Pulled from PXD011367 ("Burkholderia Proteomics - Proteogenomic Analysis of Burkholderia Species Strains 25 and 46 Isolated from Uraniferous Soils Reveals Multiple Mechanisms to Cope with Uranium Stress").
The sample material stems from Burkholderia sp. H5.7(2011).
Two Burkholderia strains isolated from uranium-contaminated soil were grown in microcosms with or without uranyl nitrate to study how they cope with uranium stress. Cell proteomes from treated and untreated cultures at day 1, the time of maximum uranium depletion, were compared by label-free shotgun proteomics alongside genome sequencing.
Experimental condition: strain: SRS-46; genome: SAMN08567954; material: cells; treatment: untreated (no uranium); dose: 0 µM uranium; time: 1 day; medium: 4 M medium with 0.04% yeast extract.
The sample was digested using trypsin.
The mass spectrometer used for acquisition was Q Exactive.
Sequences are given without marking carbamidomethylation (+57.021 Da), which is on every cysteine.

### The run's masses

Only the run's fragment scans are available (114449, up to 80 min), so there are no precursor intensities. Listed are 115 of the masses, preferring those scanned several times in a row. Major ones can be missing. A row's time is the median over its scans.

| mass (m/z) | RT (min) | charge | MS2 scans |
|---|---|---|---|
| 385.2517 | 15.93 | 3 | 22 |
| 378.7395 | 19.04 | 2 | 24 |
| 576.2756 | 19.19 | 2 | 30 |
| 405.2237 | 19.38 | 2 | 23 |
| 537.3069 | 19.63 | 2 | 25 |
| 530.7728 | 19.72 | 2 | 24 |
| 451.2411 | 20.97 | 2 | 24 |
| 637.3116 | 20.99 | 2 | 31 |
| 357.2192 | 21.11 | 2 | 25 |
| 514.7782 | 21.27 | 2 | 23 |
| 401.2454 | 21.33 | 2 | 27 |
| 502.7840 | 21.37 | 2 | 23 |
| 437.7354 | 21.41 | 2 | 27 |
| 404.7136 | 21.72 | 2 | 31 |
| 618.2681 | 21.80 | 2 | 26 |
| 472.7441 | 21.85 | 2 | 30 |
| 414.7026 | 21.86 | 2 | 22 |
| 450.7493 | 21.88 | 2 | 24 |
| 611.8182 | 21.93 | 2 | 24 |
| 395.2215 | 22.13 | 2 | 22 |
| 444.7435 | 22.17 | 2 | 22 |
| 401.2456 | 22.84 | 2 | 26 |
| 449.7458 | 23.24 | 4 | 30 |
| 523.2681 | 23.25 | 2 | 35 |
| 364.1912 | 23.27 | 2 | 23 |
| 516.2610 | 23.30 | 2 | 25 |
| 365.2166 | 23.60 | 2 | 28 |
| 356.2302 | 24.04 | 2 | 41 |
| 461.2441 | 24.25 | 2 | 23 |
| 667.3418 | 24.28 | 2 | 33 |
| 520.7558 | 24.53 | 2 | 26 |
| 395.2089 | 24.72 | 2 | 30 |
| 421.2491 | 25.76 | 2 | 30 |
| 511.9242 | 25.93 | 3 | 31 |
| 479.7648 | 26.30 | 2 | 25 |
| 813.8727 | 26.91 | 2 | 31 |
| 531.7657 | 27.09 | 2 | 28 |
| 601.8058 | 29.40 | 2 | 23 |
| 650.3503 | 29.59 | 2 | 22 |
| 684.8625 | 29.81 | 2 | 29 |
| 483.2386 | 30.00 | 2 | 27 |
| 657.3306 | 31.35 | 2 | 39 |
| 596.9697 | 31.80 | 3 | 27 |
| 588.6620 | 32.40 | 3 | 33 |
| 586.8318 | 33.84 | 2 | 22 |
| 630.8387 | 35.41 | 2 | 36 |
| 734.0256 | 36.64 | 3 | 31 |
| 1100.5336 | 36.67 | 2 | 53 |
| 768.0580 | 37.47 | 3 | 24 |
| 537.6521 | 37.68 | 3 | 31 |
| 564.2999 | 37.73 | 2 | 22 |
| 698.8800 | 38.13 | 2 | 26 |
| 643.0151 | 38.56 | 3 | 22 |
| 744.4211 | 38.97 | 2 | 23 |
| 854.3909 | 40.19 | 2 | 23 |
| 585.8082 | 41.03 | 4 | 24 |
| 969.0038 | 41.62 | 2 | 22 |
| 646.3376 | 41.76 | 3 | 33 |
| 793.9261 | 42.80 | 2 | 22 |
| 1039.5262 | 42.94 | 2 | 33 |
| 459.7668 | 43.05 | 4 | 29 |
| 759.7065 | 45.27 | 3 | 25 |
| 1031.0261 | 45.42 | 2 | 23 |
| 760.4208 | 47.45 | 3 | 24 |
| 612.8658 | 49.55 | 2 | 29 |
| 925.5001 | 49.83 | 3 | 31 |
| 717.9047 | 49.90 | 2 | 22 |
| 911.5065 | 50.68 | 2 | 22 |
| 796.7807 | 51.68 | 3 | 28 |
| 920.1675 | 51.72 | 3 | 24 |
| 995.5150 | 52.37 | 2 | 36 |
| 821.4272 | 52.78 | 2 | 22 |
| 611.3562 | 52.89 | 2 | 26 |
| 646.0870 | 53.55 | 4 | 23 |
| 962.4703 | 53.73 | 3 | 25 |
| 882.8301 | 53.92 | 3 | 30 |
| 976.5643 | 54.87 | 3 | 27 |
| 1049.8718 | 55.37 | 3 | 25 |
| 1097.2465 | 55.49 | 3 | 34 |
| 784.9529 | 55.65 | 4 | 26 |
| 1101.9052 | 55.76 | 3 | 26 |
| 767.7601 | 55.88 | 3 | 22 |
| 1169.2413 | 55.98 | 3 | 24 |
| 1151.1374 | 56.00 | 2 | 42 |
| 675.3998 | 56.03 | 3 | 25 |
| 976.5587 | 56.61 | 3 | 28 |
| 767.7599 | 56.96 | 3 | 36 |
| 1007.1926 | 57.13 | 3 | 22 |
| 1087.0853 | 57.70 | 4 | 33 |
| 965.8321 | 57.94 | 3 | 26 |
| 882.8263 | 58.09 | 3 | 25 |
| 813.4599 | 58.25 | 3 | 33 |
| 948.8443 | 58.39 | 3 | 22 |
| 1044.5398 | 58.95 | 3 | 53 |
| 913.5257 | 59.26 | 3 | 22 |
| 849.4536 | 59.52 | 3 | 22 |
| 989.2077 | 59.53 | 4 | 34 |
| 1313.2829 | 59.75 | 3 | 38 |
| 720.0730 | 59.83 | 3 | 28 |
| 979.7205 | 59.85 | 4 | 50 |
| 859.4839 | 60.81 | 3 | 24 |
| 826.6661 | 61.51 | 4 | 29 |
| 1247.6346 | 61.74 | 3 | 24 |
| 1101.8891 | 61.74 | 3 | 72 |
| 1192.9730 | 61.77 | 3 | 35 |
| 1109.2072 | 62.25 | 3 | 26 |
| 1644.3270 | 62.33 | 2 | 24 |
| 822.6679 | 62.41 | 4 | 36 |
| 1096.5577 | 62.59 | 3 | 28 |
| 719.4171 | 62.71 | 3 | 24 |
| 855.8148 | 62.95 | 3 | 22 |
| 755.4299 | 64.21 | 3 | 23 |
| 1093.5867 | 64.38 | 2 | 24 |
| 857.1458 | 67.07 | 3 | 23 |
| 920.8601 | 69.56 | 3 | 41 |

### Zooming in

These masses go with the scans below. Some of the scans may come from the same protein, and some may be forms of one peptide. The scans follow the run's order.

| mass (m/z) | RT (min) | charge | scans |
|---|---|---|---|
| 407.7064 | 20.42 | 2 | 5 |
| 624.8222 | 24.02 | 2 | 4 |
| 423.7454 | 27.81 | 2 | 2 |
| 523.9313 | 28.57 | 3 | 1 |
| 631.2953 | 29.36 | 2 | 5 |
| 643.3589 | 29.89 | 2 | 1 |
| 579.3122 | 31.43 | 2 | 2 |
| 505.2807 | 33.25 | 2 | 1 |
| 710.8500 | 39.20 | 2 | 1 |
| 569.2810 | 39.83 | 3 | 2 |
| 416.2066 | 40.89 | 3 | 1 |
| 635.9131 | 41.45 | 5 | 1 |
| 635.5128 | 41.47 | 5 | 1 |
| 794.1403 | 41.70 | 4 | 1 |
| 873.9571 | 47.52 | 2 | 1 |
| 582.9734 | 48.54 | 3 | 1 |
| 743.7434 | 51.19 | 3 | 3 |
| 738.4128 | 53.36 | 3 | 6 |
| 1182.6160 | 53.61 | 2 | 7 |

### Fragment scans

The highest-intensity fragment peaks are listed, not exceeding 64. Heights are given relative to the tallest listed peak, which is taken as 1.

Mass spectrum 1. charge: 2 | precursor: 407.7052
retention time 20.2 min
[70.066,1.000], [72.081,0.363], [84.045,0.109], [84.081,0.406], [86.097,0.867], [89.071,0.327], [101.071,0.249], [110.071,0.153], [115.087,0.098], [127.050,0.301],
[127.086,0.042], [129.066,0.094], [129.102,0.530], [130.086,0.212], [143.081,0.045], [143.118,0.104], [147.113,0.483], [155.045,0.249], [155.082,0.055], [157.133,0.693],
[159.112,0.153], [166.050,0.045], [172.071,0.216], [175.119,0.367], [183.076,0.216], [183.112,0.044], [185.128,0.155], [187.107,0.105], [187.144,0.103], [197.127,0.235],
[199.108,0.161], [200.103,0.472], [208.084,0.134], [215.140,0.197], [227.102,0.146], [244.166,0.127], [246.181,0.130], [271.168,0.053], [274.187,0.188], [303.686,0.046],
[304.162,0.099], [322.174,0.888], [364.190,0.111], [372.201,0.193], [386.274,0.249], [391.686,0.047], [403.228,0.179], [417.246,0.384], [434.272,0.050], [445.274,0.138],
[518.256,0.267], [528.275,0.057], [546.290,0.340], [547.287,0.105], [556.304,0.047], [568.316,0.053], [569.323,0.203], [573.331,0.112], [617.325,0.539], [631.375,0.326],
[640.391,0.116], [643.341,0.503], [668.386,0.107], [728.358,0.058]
Shortlist:
#1 GNPEIER [98%]
Protein: Phosphoribosylformylglycinamidine synthase (purL, A0A107FEH9, Burkholderia ubonensis)
What each peak is:
175.119 → y(1) +R
304.162 → y(2) +E
417.246 → y(3) +I
546.290 → y(4) +E
643.341 → y(5) +P
322.174 → y(5)^2
172.071 → b(2) +GN
528.275 → y(4)-H2O
155.045 → b(2)-NH3
70.066 → Imm-P
84.045 → Imm-E-H2O
86.097 → Imm-L/I

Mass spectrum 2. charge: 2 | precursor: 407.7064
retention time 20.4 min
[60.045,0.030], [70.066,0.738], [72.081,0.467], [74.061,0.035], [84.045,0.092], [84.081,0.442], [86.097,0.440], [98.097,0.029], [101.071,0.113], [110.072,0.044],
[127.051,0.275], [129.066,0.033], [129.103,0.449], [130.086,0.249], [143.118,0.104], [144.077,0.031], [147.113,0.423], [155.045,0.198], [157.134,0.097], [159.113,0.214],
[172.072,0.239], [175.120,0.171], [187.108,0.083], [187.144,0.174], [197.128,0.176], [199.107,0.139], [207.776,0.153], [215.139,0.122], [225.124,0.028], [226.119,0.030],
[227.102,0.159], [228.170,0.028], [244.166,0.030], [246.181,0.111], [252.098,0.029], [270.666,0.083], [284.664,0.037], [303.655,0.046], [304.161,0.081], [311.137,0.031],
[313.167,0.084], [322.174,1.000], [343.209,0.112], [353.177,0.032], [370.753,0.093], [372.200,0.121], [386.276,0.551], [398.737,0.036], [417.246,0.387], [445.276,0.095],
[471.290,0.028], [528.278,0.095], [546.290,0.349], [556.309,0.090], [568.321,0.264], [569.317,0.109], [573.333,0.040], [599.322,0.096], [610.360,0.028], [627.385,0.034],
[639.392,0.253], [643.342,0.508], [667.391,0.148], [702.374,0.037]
The same precursor as scan 1 and at about the same time. Recurring here: that scan's b(2), y(1), y(2), y(3), y(4), y(5) and y(5)^2.
Shortlist:
#1 GNPEIER [99%]
Protein: Phosphoribosylformylglycinamidine synthase (purL, A0A107FEH9, Burkholderia ubonensis)
What each peak is:
175.120 → y(1) +R
304.161 → y(2) +E
417.246 → y(3) +I
546.290 → y(4) +E
643.342 → y(5) +P
322.174 → y(5)^2
172.072 → b(2) +GN
528.278 → y(4)-H2O
313.167 → y(5)-H2O^2
155.045 → b(2)-NH3
252.098 → b(3)-NH3
144.077 → a(2)
70.066 → Imm-P
84.045 → Imm-E-H2O
86.097 → Imm-L/I
Looks chimeric with: SVRPQVK/2 at m/z 407.25, with y(1) 147.113, b(2) 187.108, y(2) 246.181, b(3) 343.209, y(4) 471.290, b(5) 568.321, b(6) 667.391

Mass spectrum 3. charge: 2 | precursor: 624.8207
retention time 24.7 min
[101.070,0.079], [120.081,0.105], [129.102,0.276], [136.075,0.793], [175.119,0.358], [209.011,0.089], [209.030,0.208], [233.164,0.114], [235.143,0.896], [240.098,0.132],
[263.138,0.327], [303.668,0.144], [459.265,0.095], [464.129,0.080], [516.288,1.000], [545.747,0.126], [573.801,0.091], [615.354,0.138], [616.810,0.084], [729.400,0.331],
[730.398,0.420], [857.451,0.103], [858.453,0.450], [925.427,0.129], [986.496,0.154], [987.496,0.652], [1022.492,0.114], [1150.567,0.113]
Shortlist:
#1 VYEQNVGGQVR [99%]
Protein: Phosphoribosylformylglycinamidine synthase (purL, A0A107FEH9, Burkholderia ubonensis)
What each peak is:
175.119 → y(1) +R
459.265 → y(4) +GQV
516.288 → y(5) +G
615.354 → y(6) +V
729.400 → y(7) +N
857.451 → y(8) +Q
986.496 → y(9) +E
263.138 → b(2) +VY
235.143 → a(2)
101.070 → Imm-Q
136.075 → Imm-Y

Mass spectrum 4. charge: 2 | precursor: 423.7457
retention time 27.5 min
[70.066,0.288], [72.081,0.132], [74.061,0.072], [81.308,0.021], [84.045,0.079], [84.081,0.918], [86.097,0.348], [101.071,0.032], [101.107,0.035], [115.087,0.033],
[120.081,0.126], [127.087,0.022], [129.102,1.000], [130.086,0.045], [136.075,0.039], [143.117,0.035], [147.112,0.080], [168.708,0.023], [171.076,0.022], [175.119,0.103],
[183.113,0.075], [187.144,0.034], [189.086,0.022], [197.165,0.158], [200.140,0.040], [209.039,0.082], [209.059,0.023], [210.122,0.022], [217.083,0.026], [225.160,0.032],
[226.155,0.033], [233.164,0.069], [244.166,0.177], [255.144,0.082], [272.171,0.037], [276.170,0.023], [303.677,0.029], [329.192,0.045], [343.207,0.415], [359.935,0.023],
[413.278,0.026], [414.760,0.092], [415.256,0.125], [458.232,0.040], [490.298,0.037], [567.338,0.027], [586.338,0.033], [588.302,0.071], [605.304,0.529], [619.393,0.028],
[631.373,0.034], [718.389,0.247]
Shortlist:
#1 KIFDAPR [99%]
Protein: a variant or close relative of Phosphoribosylformylglycinamidine synthase (purL, A0A107FEH9, Burkholderia ubonensis)
What each peak is:
175.119 → y(1) +R
272.171 → y(2) +P
343.207 → y(3) +A
458.232 → y(4) +D
605.304 → y(5) +F
718.389 → y(6) +I
255.144 → y(2)-NH3
225.160 → b(2)-NH3
101.107 → a(1)
70.066 → Imm-P
84.081 → Imm-K-NH3
86.097 → Imm-L/I
120.081 → Imm-F

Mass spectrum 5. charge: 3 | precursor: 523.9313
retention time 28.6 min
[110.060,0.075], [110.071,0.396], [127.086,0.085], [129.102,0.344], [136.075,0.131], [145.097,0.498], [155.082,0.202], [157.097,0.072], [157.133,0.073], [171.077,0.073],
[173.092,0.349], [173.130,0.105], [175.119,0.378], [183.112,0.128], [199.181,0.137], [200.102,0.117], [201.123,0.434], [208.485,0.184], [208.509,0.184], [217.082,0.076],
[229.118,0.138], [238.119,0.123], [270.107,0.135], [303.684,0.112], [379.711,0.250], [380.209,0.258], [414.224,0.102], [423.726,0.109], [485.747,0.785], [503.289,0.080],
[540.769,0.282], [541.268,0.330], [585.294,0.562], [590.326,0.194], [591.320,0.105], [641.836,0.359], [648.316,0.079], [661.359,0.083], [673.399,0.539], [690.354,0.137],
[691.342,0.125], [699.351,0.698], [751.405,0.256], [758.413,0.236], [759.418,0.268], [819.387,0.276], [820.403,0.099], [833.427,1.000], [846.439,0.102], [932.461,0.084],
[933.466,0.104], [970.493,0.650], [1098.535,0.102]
Shortlist:
#1 ATDIAQHCGLTQVR [99%]
Protein: a variant or close relative of Phosphoribosylformylglycinamidine synthase (purL, A0A107FEH9, Burkholderia ubonensis)
What each peak is:
175.119 → y(1) +R
503.289 → y(4) +TQV
673.399 → y(6) +GL
833.427 → y(7) +C
970.493 → y(8) +H
485.747 → y(8)^2
1098.535 → y(9) +Q
585.294 → y(10)^2 +A
641.836 → y(11)^2 +I
699.351 → y(12)^2 +D
173.092 → b(2) +AT
540.769 → y(9)-H2O^2
541.268 → y(9)-NH3^2
155.082 → b(2)-H2O
270.107 → b(3)-H2O
145.097 → a(2)
200.102 → internal-AQ
201.123 → internal-DI-CO
217.082 → internal-TD
229.118 → internal-DI
110.071 → Imm-H

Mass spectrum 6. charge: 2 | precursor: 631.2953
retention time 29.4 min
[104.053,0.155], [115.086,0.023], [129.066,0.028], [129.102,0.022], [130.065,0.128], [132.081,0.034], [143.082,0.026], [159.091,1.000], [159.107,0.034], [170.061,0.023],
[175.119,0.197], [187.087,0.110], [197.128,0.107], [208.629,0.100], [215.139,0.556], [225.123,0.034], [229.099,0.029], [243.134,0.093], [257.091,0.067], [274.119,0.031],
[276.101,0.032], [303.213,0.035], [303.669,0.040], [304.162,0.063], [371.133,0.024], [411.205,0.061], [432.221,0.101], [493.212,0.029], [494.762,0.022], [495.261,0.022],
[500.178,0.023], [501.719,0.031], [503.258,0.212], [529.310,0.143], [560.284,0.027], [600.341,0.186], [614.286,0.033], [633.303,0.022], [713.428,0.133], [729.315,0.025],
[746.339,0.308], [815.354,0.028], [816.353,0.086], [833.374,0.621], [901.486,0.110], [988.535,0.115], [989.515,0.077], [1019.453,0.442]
Shortlist:
#1 EIWSNEAQER [99%]
Protein: Phosphoribosylformylglycinamidine synthase (purL, A0A107FEH9, Burkholderia ubonensis)
What each peak is:
175.119 → y(1) +R
304.162 → y(2) +E
432.221 → y(3) +Q
503.258 → y(4) +A
746.339 → y(6) +NE
833.374 → y(7) +S
1019.453 → y(8) +W
243.134 → b(2) +EI
614.286 → y(5)-H2O
729.315 → y(6)-NH3
816.353 → y(7)-NH3
501.719 → y(8)-NH3^2
225.123 → b(2)-H2O
411.205 → b(3)-H2O
215.139 → a(2)
274.119 → internal-WS
159.091 → Imm-W

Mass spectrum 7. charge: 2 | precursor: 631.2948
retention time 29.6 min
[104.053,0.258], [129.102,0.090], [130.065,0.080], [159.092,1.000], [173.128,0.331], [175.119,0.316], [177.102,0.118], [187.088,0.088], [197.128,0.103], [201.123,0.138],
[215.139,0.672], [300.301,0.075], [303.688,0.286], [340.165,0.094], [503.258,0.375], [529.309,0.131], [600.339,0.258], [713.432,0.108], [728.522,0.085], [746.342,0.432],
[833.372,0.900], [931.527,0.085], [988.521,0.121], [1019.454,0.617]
The same precursor as scan 6 and at about the same time. Shared peaks include that scan's y(1), y(4), y(6), y(7) and y(8).
Shortlist:
#1 EIWSNEAQER [99%]
Protein: Phosphoribosylformylglycinamidine synthase (purL, A0A107FEH9, Burkholderia ubonensis)
What each peak is:
175.119 → y(1) +R
503.258 → y(4) +AQE
746.342 → y(6) +NE
833.372 → y(7) +S
1019.454 → y(8) +W
215.139 → a(2)
159.092 → Imm-W

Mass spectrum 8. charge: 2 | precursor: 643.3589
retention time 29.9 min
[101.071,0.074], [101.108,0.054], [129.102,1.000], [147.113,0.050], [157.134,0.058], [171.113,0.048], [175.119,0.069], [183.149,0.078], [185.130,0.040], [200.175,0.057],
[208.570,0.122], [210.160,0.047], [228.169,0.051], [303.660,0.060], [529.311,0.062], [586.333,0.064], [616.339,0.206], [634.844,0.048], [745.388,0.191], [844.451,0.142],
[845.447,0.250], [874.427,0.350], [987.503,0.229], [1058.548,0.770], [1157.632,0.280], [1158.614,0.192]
Shortlist:
#1 KVALEESGLSPR [99%]
Protein: Phosphoribosylformylglycinamidine synthase (purL, A0A107FEH9, Burkholderia ubonensis)
What each peak is:
175.119 → y(1) +R
529.311 → y(5)
616.339 → y(6) +S
745.388 → y(7) +E
874.427 → y(8) +E
987.503 → y(9) +L
1058.548 → y(10) +A
1157.632 → y(11) +V
228.169 → b(2) +KV
210.160 → b(2)-H2O
101.108 → a(1)
200.175 → a(2)
634.844 → p-NH3^2
157.134 → internal-AL-CO
171.113 → internal-VA
185.130 → internal-AL

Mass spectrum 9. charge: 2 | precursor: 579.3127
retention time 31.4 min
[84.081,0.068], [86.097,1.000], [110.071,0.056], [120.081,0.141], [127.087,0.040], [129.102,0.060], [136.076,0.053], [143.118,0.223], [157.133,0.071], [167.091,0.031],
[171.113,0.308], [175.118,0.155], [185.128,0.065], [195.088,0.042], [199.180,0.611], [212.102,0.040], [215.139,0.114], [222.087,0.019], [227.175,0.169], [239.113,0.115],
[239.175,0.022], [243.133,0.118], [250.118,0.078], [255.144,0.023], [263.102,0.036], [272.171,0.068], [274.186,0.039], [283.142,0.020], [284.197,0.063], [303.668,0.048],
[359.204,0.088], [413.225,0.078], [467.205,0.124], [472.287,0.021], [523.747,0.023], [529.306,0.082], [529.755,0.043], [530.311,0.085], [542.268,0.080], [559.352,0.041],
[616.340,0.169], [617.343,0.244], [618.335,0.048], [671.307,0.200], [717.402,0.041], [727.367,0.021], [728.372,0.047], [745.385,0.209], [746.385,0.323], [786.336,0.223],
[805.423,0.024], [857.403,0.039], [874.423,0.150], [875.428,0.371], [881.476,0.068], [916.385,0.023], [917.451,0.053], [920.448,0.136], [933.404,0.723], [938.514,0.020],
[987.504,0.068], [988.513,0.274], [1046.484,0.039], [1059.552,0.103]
Against scan 8, this peptide measures about 128.09 Da lighter. The peaks in common include that scan's y(1), y(5), y(6), y(7), y(8) and y(9).
Shortlist:
#1 VALEESGLSPR [99%]
Protein: Phosphoribosylformylglycinamidine synthase (purL, A0A107FEH9, Burkholderia ubonensis)
What each peak is:
175.118 → y(1) +R
272.171 → y(2) +P
359.204 → y(3) +S
472.287 → y(4) +L
529.306 → y(5) +G
616.340 → y(6) +S
745.385 → y(7) +E
874.423 → y(8) +E
987.504 → y(9) +L
171.113 → b(2) +VA
284.197 → b(3) +L
255.144 → y(2)-NH3
727.367 → y(7)-H2O
857.403 → y(8)-NH3
143.118 → a(2)
86.097 → Imm-L/I

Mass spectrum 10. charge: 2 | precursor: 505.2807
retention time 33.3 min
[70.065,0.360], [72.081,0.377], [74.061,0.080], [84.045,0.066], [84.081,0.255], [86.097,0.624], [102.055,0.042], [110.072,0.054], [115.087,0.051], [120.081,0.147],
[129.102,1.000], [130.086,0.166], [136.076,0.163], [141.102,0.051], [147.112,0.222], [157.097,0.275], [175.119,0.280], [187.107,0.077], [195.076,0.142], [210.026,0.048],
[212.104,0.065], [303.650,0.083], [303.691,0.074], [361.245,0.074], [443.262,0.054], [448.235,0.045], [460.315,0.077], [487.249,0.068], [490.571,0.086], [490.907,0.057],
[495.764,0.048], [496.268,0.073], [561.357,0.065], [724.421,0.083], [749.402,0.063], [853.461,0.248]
Shortlist:
#1 GVEYTVTLK [99%]
Protein: Phosphoribosylformylglycinamidine synthase (purL, A0A107FEH9, Burkholderia ubonensis)
What each peak is:
147.112 → y(1) +K
361.245 → y(3) +TL
460.315 → y(4) +V
561.357 → y(5) +T
724.421 → y(6) +Y
853.461 → y(7) +E
157.097 → b(2) +GV
130.086 → y(1)-NH3
129.102 → a(2)
496.268 → p-H2O^2
72.081 → Imm-V
74.061 → Imm-T
84.045 → Imm-E-H2O
84.081 → Imm-K-NH3
86.097 → Imm-L/I
102.055 → Imm-E
136.076 → Imm-Y

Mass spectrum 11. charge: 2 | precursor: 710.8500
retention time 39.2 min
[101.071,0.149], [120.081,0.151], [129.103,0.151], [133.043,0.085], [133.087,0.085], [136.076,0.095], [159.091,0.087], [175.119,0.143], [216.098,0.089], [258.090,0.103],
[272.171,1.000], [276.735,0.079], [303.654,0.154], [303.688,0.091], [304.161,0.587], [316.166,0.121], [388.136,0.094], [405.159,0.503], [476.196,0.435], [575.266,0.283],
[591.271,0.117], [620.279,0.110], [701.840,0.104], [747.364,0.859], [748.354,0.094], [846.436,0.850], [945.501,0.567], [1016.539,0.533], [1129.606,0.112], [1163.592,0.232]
Shortlist:
#1 CPFAVVGVATDER [99%]
Protein: a variant or close relative of Phosphoribosylformylglycinamidine synthase (purL, A0A107FEH9, Burkholderia ubonensis)
What each peak is:
175.119 → y(1) +R
304.161 → y(2) +E
591.271 → y(5) +ATD
747.364 → y(7) +GV
846.436 → y(8) +V
945.501 → y(9) +V
1016.539 → y(10) +A
1163.592 → y(11) +F
258.090 → b(2) +CP
405.159 → b(3) +F
476.196 → b(4) +A
575.266 → b(5) +V
133.043 → a(1)
701.840 → p-H2O^2
316.166 → internal-PFA
120.081 → Imm-F

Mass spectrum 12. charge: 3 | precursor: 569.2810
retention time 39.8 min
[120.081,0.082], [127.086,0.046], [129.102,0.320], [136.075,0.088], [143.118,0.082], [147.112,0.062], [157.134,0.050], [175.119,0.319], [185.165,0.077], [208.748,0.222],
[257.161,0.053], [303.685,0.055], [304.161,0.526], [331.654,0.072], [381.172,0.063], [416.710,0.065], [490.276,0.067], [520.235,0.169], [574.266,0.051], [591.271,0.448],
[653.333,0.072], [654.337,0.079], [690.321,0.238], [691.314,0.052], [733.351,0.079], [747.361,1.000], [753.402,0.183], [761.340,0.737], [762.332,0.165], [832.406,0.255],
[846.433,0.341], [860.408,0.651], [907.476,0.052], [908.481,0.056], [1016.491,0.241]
Against scan 11, this peptide measures about 285.14 Da heavier. Recurring here: that scan's y(1), y(2), y(5), y(7) and y(8). Moved by the same mass: scan 11's b(4) to 761.340 (b(6) here), b(5) to 860.408 (b(7) here).
Shortlist:
#1 ERCPFAVVGVATDER [99%]
Protein: a variant or close relative of Phosphoribosylformylglycinamidine synthase (purL, A0A107FEH9, Burkholderia ubonensis)
What each peak is:
175.119 → y(1) +R
304.161 → y(2) +E
520.235 → y(4) +TD
591.271 → y(5) +A
747.361 → y(7) +GV
846.433 → y(8) +V
761.340 → b(6)
381.172 → b(6)^2
860.408 → b(7) +V
1016.491 → b(9) +VG
120.081 → Imm-F

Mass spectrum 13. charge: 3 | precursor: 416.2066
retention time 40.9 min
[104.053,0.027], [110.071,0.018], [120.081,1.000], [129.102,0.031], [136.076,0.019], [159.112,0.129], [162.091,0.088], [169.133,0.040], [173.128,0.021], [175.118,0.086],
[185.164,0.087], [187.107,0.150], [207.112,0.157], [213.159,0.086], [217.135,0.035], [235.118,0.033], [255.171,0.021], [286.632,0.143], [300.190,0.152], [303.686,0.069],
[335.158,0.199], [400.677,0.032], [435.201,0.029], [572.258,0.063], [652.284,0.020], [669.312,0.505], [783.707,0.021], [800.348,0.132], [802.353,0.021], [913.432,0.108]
Shortlist:
#1 FSVLMPHMER [99%]
Protein: a variant or close relative of Phosphoribosylformylglycinamidine synthase (purL, A0A107FEH9, Burkholderia ubonensis)
What each peak is:
175.118 → y(1) +R
435.201 → y(3) +ME
572.258 → y(4) +H
286.632 → y(4)^2
669.312 → y(5) +P
335.158 → y(5)^2
800.348 → y(6) +M
400.677 → y(6)^2
913.432 → y(7) +L
652.284 → y(5)-NH3
207.112 → a(2)
159.112 → internal-SV-CO
185.164 → internal-VL-CO
187.107 → internal-SV
213.159 → internal-VL
235.118 → internal-PH
300.190 → internal-SVL
104.053 → Imm-M
110.071 → Imm-H
120.081 → Imm-F

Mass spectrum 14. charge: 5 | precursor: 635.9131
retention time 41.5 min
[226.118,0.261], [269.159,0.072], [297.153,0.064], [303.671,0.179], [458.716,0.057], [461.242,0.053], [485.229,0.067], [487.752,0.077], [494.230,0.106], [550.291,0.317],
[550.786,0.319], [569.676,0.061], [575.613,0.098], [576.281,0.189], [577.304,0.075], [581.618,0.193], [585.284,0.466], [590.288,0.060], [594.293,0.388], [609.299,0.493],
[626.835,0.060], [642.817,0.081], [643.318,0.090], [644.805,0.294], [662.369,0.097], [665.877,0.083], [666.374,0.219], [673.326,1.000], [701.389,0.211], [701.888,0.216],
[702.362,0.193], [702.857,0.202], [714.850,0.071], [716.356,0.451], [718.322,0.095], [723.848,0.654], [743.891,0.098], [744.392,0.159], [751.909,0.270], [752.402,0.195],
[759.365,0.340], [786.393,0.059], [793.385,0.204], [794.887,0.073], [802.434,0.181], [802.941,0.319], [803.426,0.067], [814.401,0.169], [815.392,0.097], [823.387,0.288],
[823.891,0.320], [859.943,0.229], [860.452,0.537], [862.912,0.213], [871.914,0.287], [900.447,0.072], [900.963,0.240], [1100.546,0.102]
Shortlist:
#1 VETHNHPTAISPFPGAATGAGGEIRDEGATGR picked at isotope +2 [99%]
Protein: Phosphoribosylformylglycinamidine synthase (purL, A0A107FEH9, Burkholderia ubonensis)
What each peak is:
461.242 → y(5)
590.288 → y(6) +E
487.752 → y(9)^2 +IRD
609.299 → y(12)^2 +GGE
644.805 → y(13)^2 +A
673.326 → y(14)^2 +G
723.848 → y(15)^2 +T
759.365 → y(16)^2 +A
794.887 → y(17)^2 +A
823.387 → y(18)^2 +G
871.914 → y(19)^2 +P
581.618 → y(19)^3
569.676 → y(29)^5
718.322 → b(6)
815.392 → b(7) +P
458.716 → b(8)^2 +T
494.230 → b(9)^2 +A
1100.546 → b(10) +I
550.786 → b(10)^2
594.293 → b(11)^2 +S
642.817 → b(12)^2 +P
716.356 → b(13)^2 +F
793.385 → b(15)^2 +PG
714.850 → y(15)-H2O^2
814.401 → y(18)-H2O^2
862.912 → y(19)-H2O^2
485.229 → b(9)-H2O^2
585.284 → b(11)-H2O^2
226.118 → internal-PGA
297.153 → internal-PGAA
643.318 → b(12)^2 M+1
823.891 → y(18)^2 M+1

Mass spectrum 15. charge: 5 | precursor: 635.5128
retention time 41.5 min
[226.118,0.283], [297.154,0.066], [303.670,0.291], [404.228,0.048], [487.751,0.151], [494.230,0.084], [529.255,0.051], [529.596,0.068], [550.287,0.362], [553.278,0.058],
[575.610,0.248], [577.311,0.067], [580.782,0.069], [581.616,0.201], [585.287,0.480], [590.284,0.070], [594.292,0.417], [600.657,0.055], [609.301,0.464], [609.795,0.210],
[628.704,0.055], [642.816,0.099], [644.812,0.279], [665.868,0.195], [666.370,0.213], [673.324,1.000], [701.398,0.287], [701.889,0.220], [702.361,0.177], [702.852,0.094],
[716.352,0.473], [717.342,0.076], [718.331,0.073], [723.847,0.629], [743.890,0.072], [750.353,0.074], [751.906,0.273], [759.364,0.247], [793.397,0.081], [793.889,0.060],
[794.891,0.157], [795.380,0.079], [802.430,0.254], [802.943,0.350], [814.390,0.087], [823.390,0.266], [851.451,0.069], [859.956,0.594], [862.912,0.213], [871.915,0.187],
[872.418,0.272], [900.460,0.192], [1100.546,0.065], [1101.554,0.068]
Shortlist:
#1 VETHNHPTAISPFPGAATGAGGEIRDEGATGR [99%]
Protein: Phosphoribosylformylglycinamidine synthase (purL, A0A107FEH9, Burkholderia ubonensis)
What each peak is:
404.228 → y(4)
590.284 → y(6) +EG
487.751 → y(9)^2 +IRD
580.782 → y(11)^2 +GE
609.301 → y(12)^2 +G
644.812 → y(13)^2 +A
673.324 → y(14)^2 +G
723.847 → y(15)^2 +T
759.364 → y(16)^2 +A
794.891 → y(17)^2 +A
823.390 → y(18)^2 +G
871.915 → y(19)^2 +P
581.616 → y(19)^3
718.331 → b(6)
494.230 → b(9)^2 +PTA
1100.546 → b(10) +I
594.292 → b(11)^2 +S
642.816 → b(12)^2 +P
716.352 → b(13)^2 +F
793.397 → b(15)^2 +PG
529.255 → b(15)^3
750.353 → y(16)-H2O^2
814.390 → y(18)-H2O^2
862.912 → y(19)-H2O^2
585.287 → b(11)-H2O^2
226.118 → internal-PGA
297.154 → internal-PGAA
872.418 → y(19)^2 M+1
1101.554 → b(10) M+1

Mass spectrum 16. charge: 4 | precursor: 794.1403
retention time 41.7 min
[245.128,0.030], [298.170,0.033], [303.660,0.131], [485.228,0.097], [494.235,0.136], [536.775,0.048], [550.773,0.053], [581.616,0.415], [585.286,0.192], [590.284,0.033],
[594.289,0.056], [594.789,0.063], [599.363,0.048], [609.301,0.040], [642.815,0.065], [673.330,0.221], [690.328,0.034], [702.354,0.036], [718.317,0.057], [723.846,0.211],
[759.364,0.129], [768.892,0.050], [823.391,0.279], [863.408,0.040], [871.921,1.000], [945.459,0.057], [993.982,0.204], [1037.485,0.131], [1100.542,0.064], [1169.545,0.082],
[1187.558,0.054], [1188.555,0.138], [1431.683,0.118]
The same neutral mass as scan 15, in a different charge state and at about the same time. Shared peaks include that scan's y(6), y(12)^2, y(14)^2, y(15)^2, y(16)^2, y(18)^2, y(19)^2 and y(19)^3.
Shortlist:
#1 VETHNHPTAISPFPGAATGAGGEIRDEGATGR [90%]
Protein: Phosphoribosylformylglycinamidine synthase (purL, A0A107FEH9, Burkholderia ubonensis)
What each peak is:
590.284 → y(6)
609.301 → y(12)^2
673.330 → y(14)^2 +GA
723.846 → y(15)^2 +T
759.364 → y(16)^2 +A
823.391 → y(18)^2 +GA
871.921 → y(19)^2 +P
581.616 → y(19)^3
945.459 → y(20)^2 +F
993.982 → y(21)^2 +P
1037.485 → y(22)^2 +S
718.317 → b(6)
494.235 → b(9)^2 +PTA
1100.542 → b(10) +I
550.773 → b(10)^2
1187.558 → b(11) +S
594.289 → b(11)^2
642.815 → b(12)^2 +P
1431.683 → b(13) +F
863.408 → y(19)-NH3^2
485.228 → b(9)-H2O^2
1169.545 → b(11)-H2O
585.286 → b(11)-H2O^2
690.328 → a(6)
245.128 → internal-PF
594.789 → b(11)^2 M+1

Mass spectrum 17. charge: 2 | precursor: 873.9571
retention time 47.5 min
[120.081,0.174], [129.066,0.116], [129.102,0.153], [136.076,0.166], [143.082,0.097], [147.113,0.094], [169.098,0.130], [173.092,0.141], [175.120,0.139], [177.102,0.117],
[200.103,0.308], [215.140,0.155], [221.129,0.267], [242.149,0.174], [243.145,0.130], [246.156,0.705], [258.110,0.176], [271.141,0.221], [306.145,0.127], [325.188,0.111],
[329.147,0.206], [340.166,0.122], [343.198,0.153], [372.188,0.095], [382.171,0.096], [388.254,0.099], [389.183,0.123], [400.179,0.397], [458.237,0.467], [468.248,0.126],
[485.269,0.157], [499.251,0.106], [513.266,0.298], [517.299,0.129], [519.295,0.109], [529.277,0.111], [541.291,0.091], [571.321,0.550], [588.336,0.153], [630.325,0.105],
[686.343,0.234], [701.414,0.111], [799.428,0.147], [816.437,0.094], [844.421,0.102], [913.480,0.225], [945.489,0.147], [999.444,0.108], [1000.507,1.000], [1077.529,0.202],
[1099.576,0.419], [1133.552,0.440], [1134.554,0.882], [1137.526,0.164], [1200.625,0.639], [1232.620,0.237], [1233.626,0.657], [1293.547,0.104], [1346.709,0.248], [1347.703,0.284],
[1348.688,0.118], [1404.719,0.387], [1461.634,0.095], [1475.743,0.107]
Shortlist:
#1 AGLTGFTVSNLDLPDAR [99%]
Protein: Phosphoribosylformylglycinamidine synthase (purL, A0A107FEH9, Burkholderia ubonensis)
What each peak is:
175.120 → y(1) +R
246.156 → y(2) +A
458.237 → y(4) +PD
571.321 → y(5) +L
686.343 → y(6) +D
799.428 → y(7) +L
913.480 → y(8) +N
1000.507 → y(9) +S
1099.576 → y(10) +V
1200.625 → y(11) +T
1347.703 → y(12) +F
1404.719 → y(13) +G
129.066 → b(2) +AG
242.149 → b(3) +L
343.198 → b(4) +T
541.291 → y(10)-H2O^2
325.188 → b(4)-H2O
529.277 → b(6)-H2O
630.325 → b(7)-H2O
215.140 → internal-LT
306.145 → internal-TGF
120.081 → Imm-F
Looks chimeric with: AAGAEIVGMEDLAEQIK/2 at m/z 872.95, with b(2) 143.082, y(1) 147.113, b(3) 200.103, b(4) 271.141, y(3) 388.254, b(6) 513.266, y(4) 517.299, y(5) 588.336, y(8) 945.489, y(10) 1133.552, y(11) 1232.620

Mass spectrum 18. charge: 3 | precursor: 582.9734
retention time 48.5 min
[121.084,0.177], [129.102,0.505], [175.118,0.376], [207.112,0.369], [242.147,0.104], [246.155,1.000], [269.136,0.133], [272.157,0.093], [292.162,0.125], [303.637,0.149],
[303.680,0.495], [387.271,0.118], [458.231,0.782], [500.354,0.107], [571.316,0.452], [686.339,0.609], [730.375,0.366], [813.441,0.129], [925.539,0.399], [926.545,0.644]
The same neutral mass as scan 17, at another charge. Shared peaks include scan 17's b(3), y(1), y(2), y(4), y(5) and y(6).
Shortlist:
#1 AGLTGFTVSNLDLPDAR [90%]
Protein: Phosphoribosylformylglycinamidine synthase (purL, A0A107FEH9, Burkholderia ubonensis)
What each peak is:
175.118 → y(1) +R
246.155 → y(2) +A
458.231 → y(4) +PD
571.316 → y(5) +L
686.339 → y(6) +D
242.147 → b(3) +AGL
272.157 → internal-GLT

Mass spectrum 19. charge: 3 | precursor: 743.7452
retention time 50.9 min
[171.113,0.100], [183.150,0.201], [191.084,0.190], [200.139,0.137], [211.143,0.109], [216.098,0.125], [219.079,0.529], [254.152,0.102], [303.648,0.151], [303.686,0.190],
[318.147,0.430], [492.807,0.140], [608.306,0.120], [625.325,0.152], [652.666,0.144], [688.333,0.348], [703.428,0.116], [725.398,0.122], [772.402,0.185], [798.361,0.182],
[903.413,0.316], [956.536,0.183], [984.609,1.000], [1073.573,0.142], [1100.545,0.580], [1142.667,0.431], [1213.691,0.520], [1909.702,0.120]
Shortlist:
#1 M[+15.9949]AVGEAITNIASAPIASLDKLK [90%]
Protein: Phosphoribosylformylglycinamidine synthase (purL, A0A107FEH9, Burkholderia ubonensis)
What each peak is:
703.428 → y(6)
984.609 → y(9) +PIA
492.807 → y(9)^2
1142.667 → y(11) +SA
1213.691 → y(12) +A
956.536 → y(19)^2
219.079 → b(2) +M[+15.9949]A
318.147 → b(3) +V
688.333 → b(7)
903.413 → b(9) +TN
191.084 → a(2)
171.113 → internal-AV
183.150 → internal-PI-CO
211.143 → internal-PI
216.098 → internal-TN

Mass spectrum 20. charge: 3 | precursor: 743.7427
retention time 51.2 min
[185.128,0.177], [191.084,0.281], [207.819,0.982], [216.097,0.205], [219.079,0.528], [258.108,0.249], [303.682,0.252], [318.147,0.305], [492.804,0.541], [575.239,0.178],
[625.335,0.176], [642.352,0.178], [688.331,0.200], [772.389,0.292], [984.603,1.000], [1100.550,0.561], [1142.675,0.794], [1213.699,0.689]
The same precursor as scan 19 and at about the same time. Recurring here: that scan's b(2), b(3), b(7), y(9), y(9)^2, y(11) and y(12).
Shortlist:
#1 M[+15.9949]AVGEAITNIASAPIASLDKLK [90%]
Protein: Phosphoribosylformylglycinamidine synthase (purL, A0A107FEH9, Burkholderia ubonensis)
What each peak is:
984.603 → y(9)
492.804 → y(9)^2
1142.675 → y(11) +SA
1213.699 → y(12) +A
219.079 → b(2) +M[+15.9949]A
318.147 → b(3) +V
575.239 → b(6) +GEA
688.331 → b(7) +I
191.084 → a(2)
185.128 → internal-AI
216.097 → internal-TN
258.108 → internal-GEA

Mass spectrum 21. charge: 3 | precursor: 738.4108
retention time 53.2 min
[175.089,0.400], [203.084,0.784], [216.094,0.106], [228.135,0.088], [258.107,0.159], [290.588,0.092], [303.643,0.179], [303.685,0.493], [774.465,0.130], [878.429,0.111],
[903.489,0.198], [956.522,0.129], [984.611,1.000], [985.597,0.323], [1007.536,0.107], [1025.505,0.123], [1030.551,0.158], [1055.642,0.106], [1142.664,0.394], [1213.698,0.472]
Relative to scan 20, this peptide measures about 16.00 Da lighter. Shared peaks include that scan's y(9), y(11) and y(12). Shifted by that mass: that scan's b(2) to 203.084.
Shortlist:
#1 MAVGEAITNIASAPIASLDKLK [90%]
Protein: Phosphoribosylformylglycinamidine synthase (purL, A0A107FEH9, Burkholderia ubonensis)
What each peak is:
774.465 → y(7)
984.611 → y(9) +PI
1055.642 → y(10) +A
1142.664 → y(11) +S
1213.698 → y(12) +A
956.522 → y(19)^2
203.084 → b(2) +MA
175.089 → a(2)
216.094 → internal-TN
228.135 → internal-NI
258.107 → internal-GEA

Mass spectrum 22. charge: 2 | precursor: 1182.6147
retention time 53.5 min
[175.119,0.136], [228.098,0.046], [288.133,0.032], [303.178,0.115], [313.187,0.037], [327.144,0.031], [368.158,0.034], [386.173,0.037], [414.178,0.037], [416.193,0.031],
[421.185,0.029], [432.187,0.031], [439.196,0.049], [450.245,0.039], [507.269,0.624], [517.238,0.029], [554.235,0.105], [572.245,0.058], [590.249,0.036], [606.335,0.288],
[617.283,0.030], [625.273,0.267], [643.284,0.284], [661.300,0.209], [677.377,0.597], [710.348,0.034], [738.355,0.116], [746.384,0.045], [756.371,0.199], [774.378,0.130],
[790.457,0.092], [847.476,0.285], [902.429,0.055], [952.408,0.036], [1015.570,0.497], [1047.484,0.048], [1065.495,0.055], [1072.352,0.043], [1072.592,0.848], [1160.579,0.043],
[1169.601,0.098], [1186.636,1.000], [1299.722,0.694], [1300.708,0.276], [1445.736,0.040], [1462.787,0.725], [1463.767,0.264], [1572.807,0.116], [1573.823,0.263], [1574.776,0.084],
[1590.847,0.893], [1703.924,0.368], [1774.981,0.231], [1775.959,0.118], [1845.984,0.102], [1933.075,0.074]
Shortlist: unknown

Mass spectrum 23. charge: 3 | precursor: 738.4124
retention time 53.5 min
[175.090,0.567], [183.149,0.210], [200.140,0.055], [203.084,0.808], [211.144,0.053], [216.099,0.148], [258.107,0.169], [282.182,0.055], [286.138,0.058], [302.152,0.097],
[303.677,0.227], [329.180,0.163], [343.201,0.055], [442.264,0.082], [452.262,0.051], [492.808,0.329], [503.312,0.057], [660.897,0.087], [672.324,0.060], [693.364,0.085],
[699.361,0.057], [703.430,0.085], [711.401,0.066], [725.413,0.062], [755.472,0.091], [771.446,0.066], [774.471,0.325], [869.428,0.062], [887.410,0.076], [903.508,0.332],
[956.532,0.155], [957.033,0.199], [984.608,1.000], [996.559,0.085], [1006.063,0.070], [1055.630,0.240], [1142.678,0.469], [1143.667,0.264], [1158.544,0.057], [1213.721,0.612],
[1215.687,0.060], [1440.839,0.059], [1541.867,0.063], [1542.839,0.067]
The same precursor as scan 21 and at about the same time. Recurring here: that scan's b(2), y(7), y(9), y(10), y(11), y(12) and y(19)^2.
Shortlist:
#1 MAVGEAITNIASAPIASLDKLK [99%]
Protein: Phosphoribosylformylglycinamidine synthase (purL, A0A107FEH9, Burkholderia ubonensis)
What each peak is:
503.312 → y(4)
703.430 → y(6) +SL
774.471 → y(7) +A
984.608 → y(9) +PI
492.808 → y(9)^2
1055.630 → y(10) +A
1142.678 → y(11) +S
1213.721 → y(12) +A
1440.839 → y(14) +NI
1541.867 → y(15) +T
771.446 → y(15)^2
956.532 → y(19)^2
1006.063 → y(20)^2 +V
203.084 → b(2) +MA
302.152 → b(3) +V
869.428 → b(9)-H2O
175.090 → a(2)
183.149 → internal-PI-CO
211.144 → internal-PI
216.099 → internal-TN
258.107 → internal-GEA
282.182 → internal-API
286.138 → internal-VGE
329.180 → internal-ITN
442.264 → internal-ITNI
957.033 → y(19)^2 M+1

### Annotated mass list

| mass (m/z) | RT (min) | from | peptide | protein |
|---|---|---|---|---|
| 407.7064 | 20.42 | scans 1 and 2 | GNPEIER | purL |
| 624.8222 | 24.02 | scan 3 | VYEQNVGGQVR | purL |
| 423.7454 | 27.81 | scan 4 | KIFDAPR | a variant or close relative of purL |
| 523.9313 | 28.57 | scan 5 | ATDIAQHCGLTQVR | a variant or close relative of purL |
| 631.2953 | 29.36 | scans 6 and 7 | EIWSNEAQER | purL |
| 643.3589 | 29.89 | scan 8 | KVALEESGLSPR | purL |
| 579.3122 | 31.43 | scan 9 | VALEESGLSPR | purL |
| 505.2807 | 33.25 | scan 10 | GVEYTVTLK | purL |
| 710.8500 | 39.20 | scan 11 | CPFAVVGVATDER | a variant or close relative of purL |
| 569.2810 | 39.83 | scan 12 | ERCPFAVVGVATDER | a variant or close relative of purL |
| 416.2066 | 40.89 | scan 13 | FSVLMPHMER | a variant or close relative of purL |
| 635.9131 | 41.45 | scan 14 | VETHNHPTAISPFPGAATGAGGEIRDEGATGR picked at isotope +2 | purL |
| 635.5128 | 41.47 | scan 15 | VETHNHPTAISPFPGAATGAGGEIRDEGATGR | purL |
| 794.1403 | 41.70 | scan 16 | VETHNHPTAISPFPGAATGAGGEIRDEGATGR | purL |
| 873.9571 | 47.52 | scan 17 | AGLTGFTVSNLDLPDAR | purL |
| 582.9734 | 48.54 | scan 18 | AGLTGFTVSNLDLPDAR | purL |
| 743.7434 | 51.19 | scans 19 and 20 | M[+15.9949]AVGEAITNIASAPIASLDKLK | purL |
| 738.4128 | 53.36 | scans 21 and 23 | MAVGEAITNIASAPIASLDKLK | purL |
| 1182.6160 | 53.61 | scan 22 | unlabelled | - |

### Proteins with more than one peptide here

- Scans 1, 2, 3, 4, 5, 6, 7, 8, 9, 10, 11, 12, 13, 14, 15, 16, 17, 18, 19, 20, 21 and 23: 14 peptides of Phosphoribosylformylglycinamidine synthase (purL, A0A107FEH9, Burkholderia ubonensis) or of its close relatives.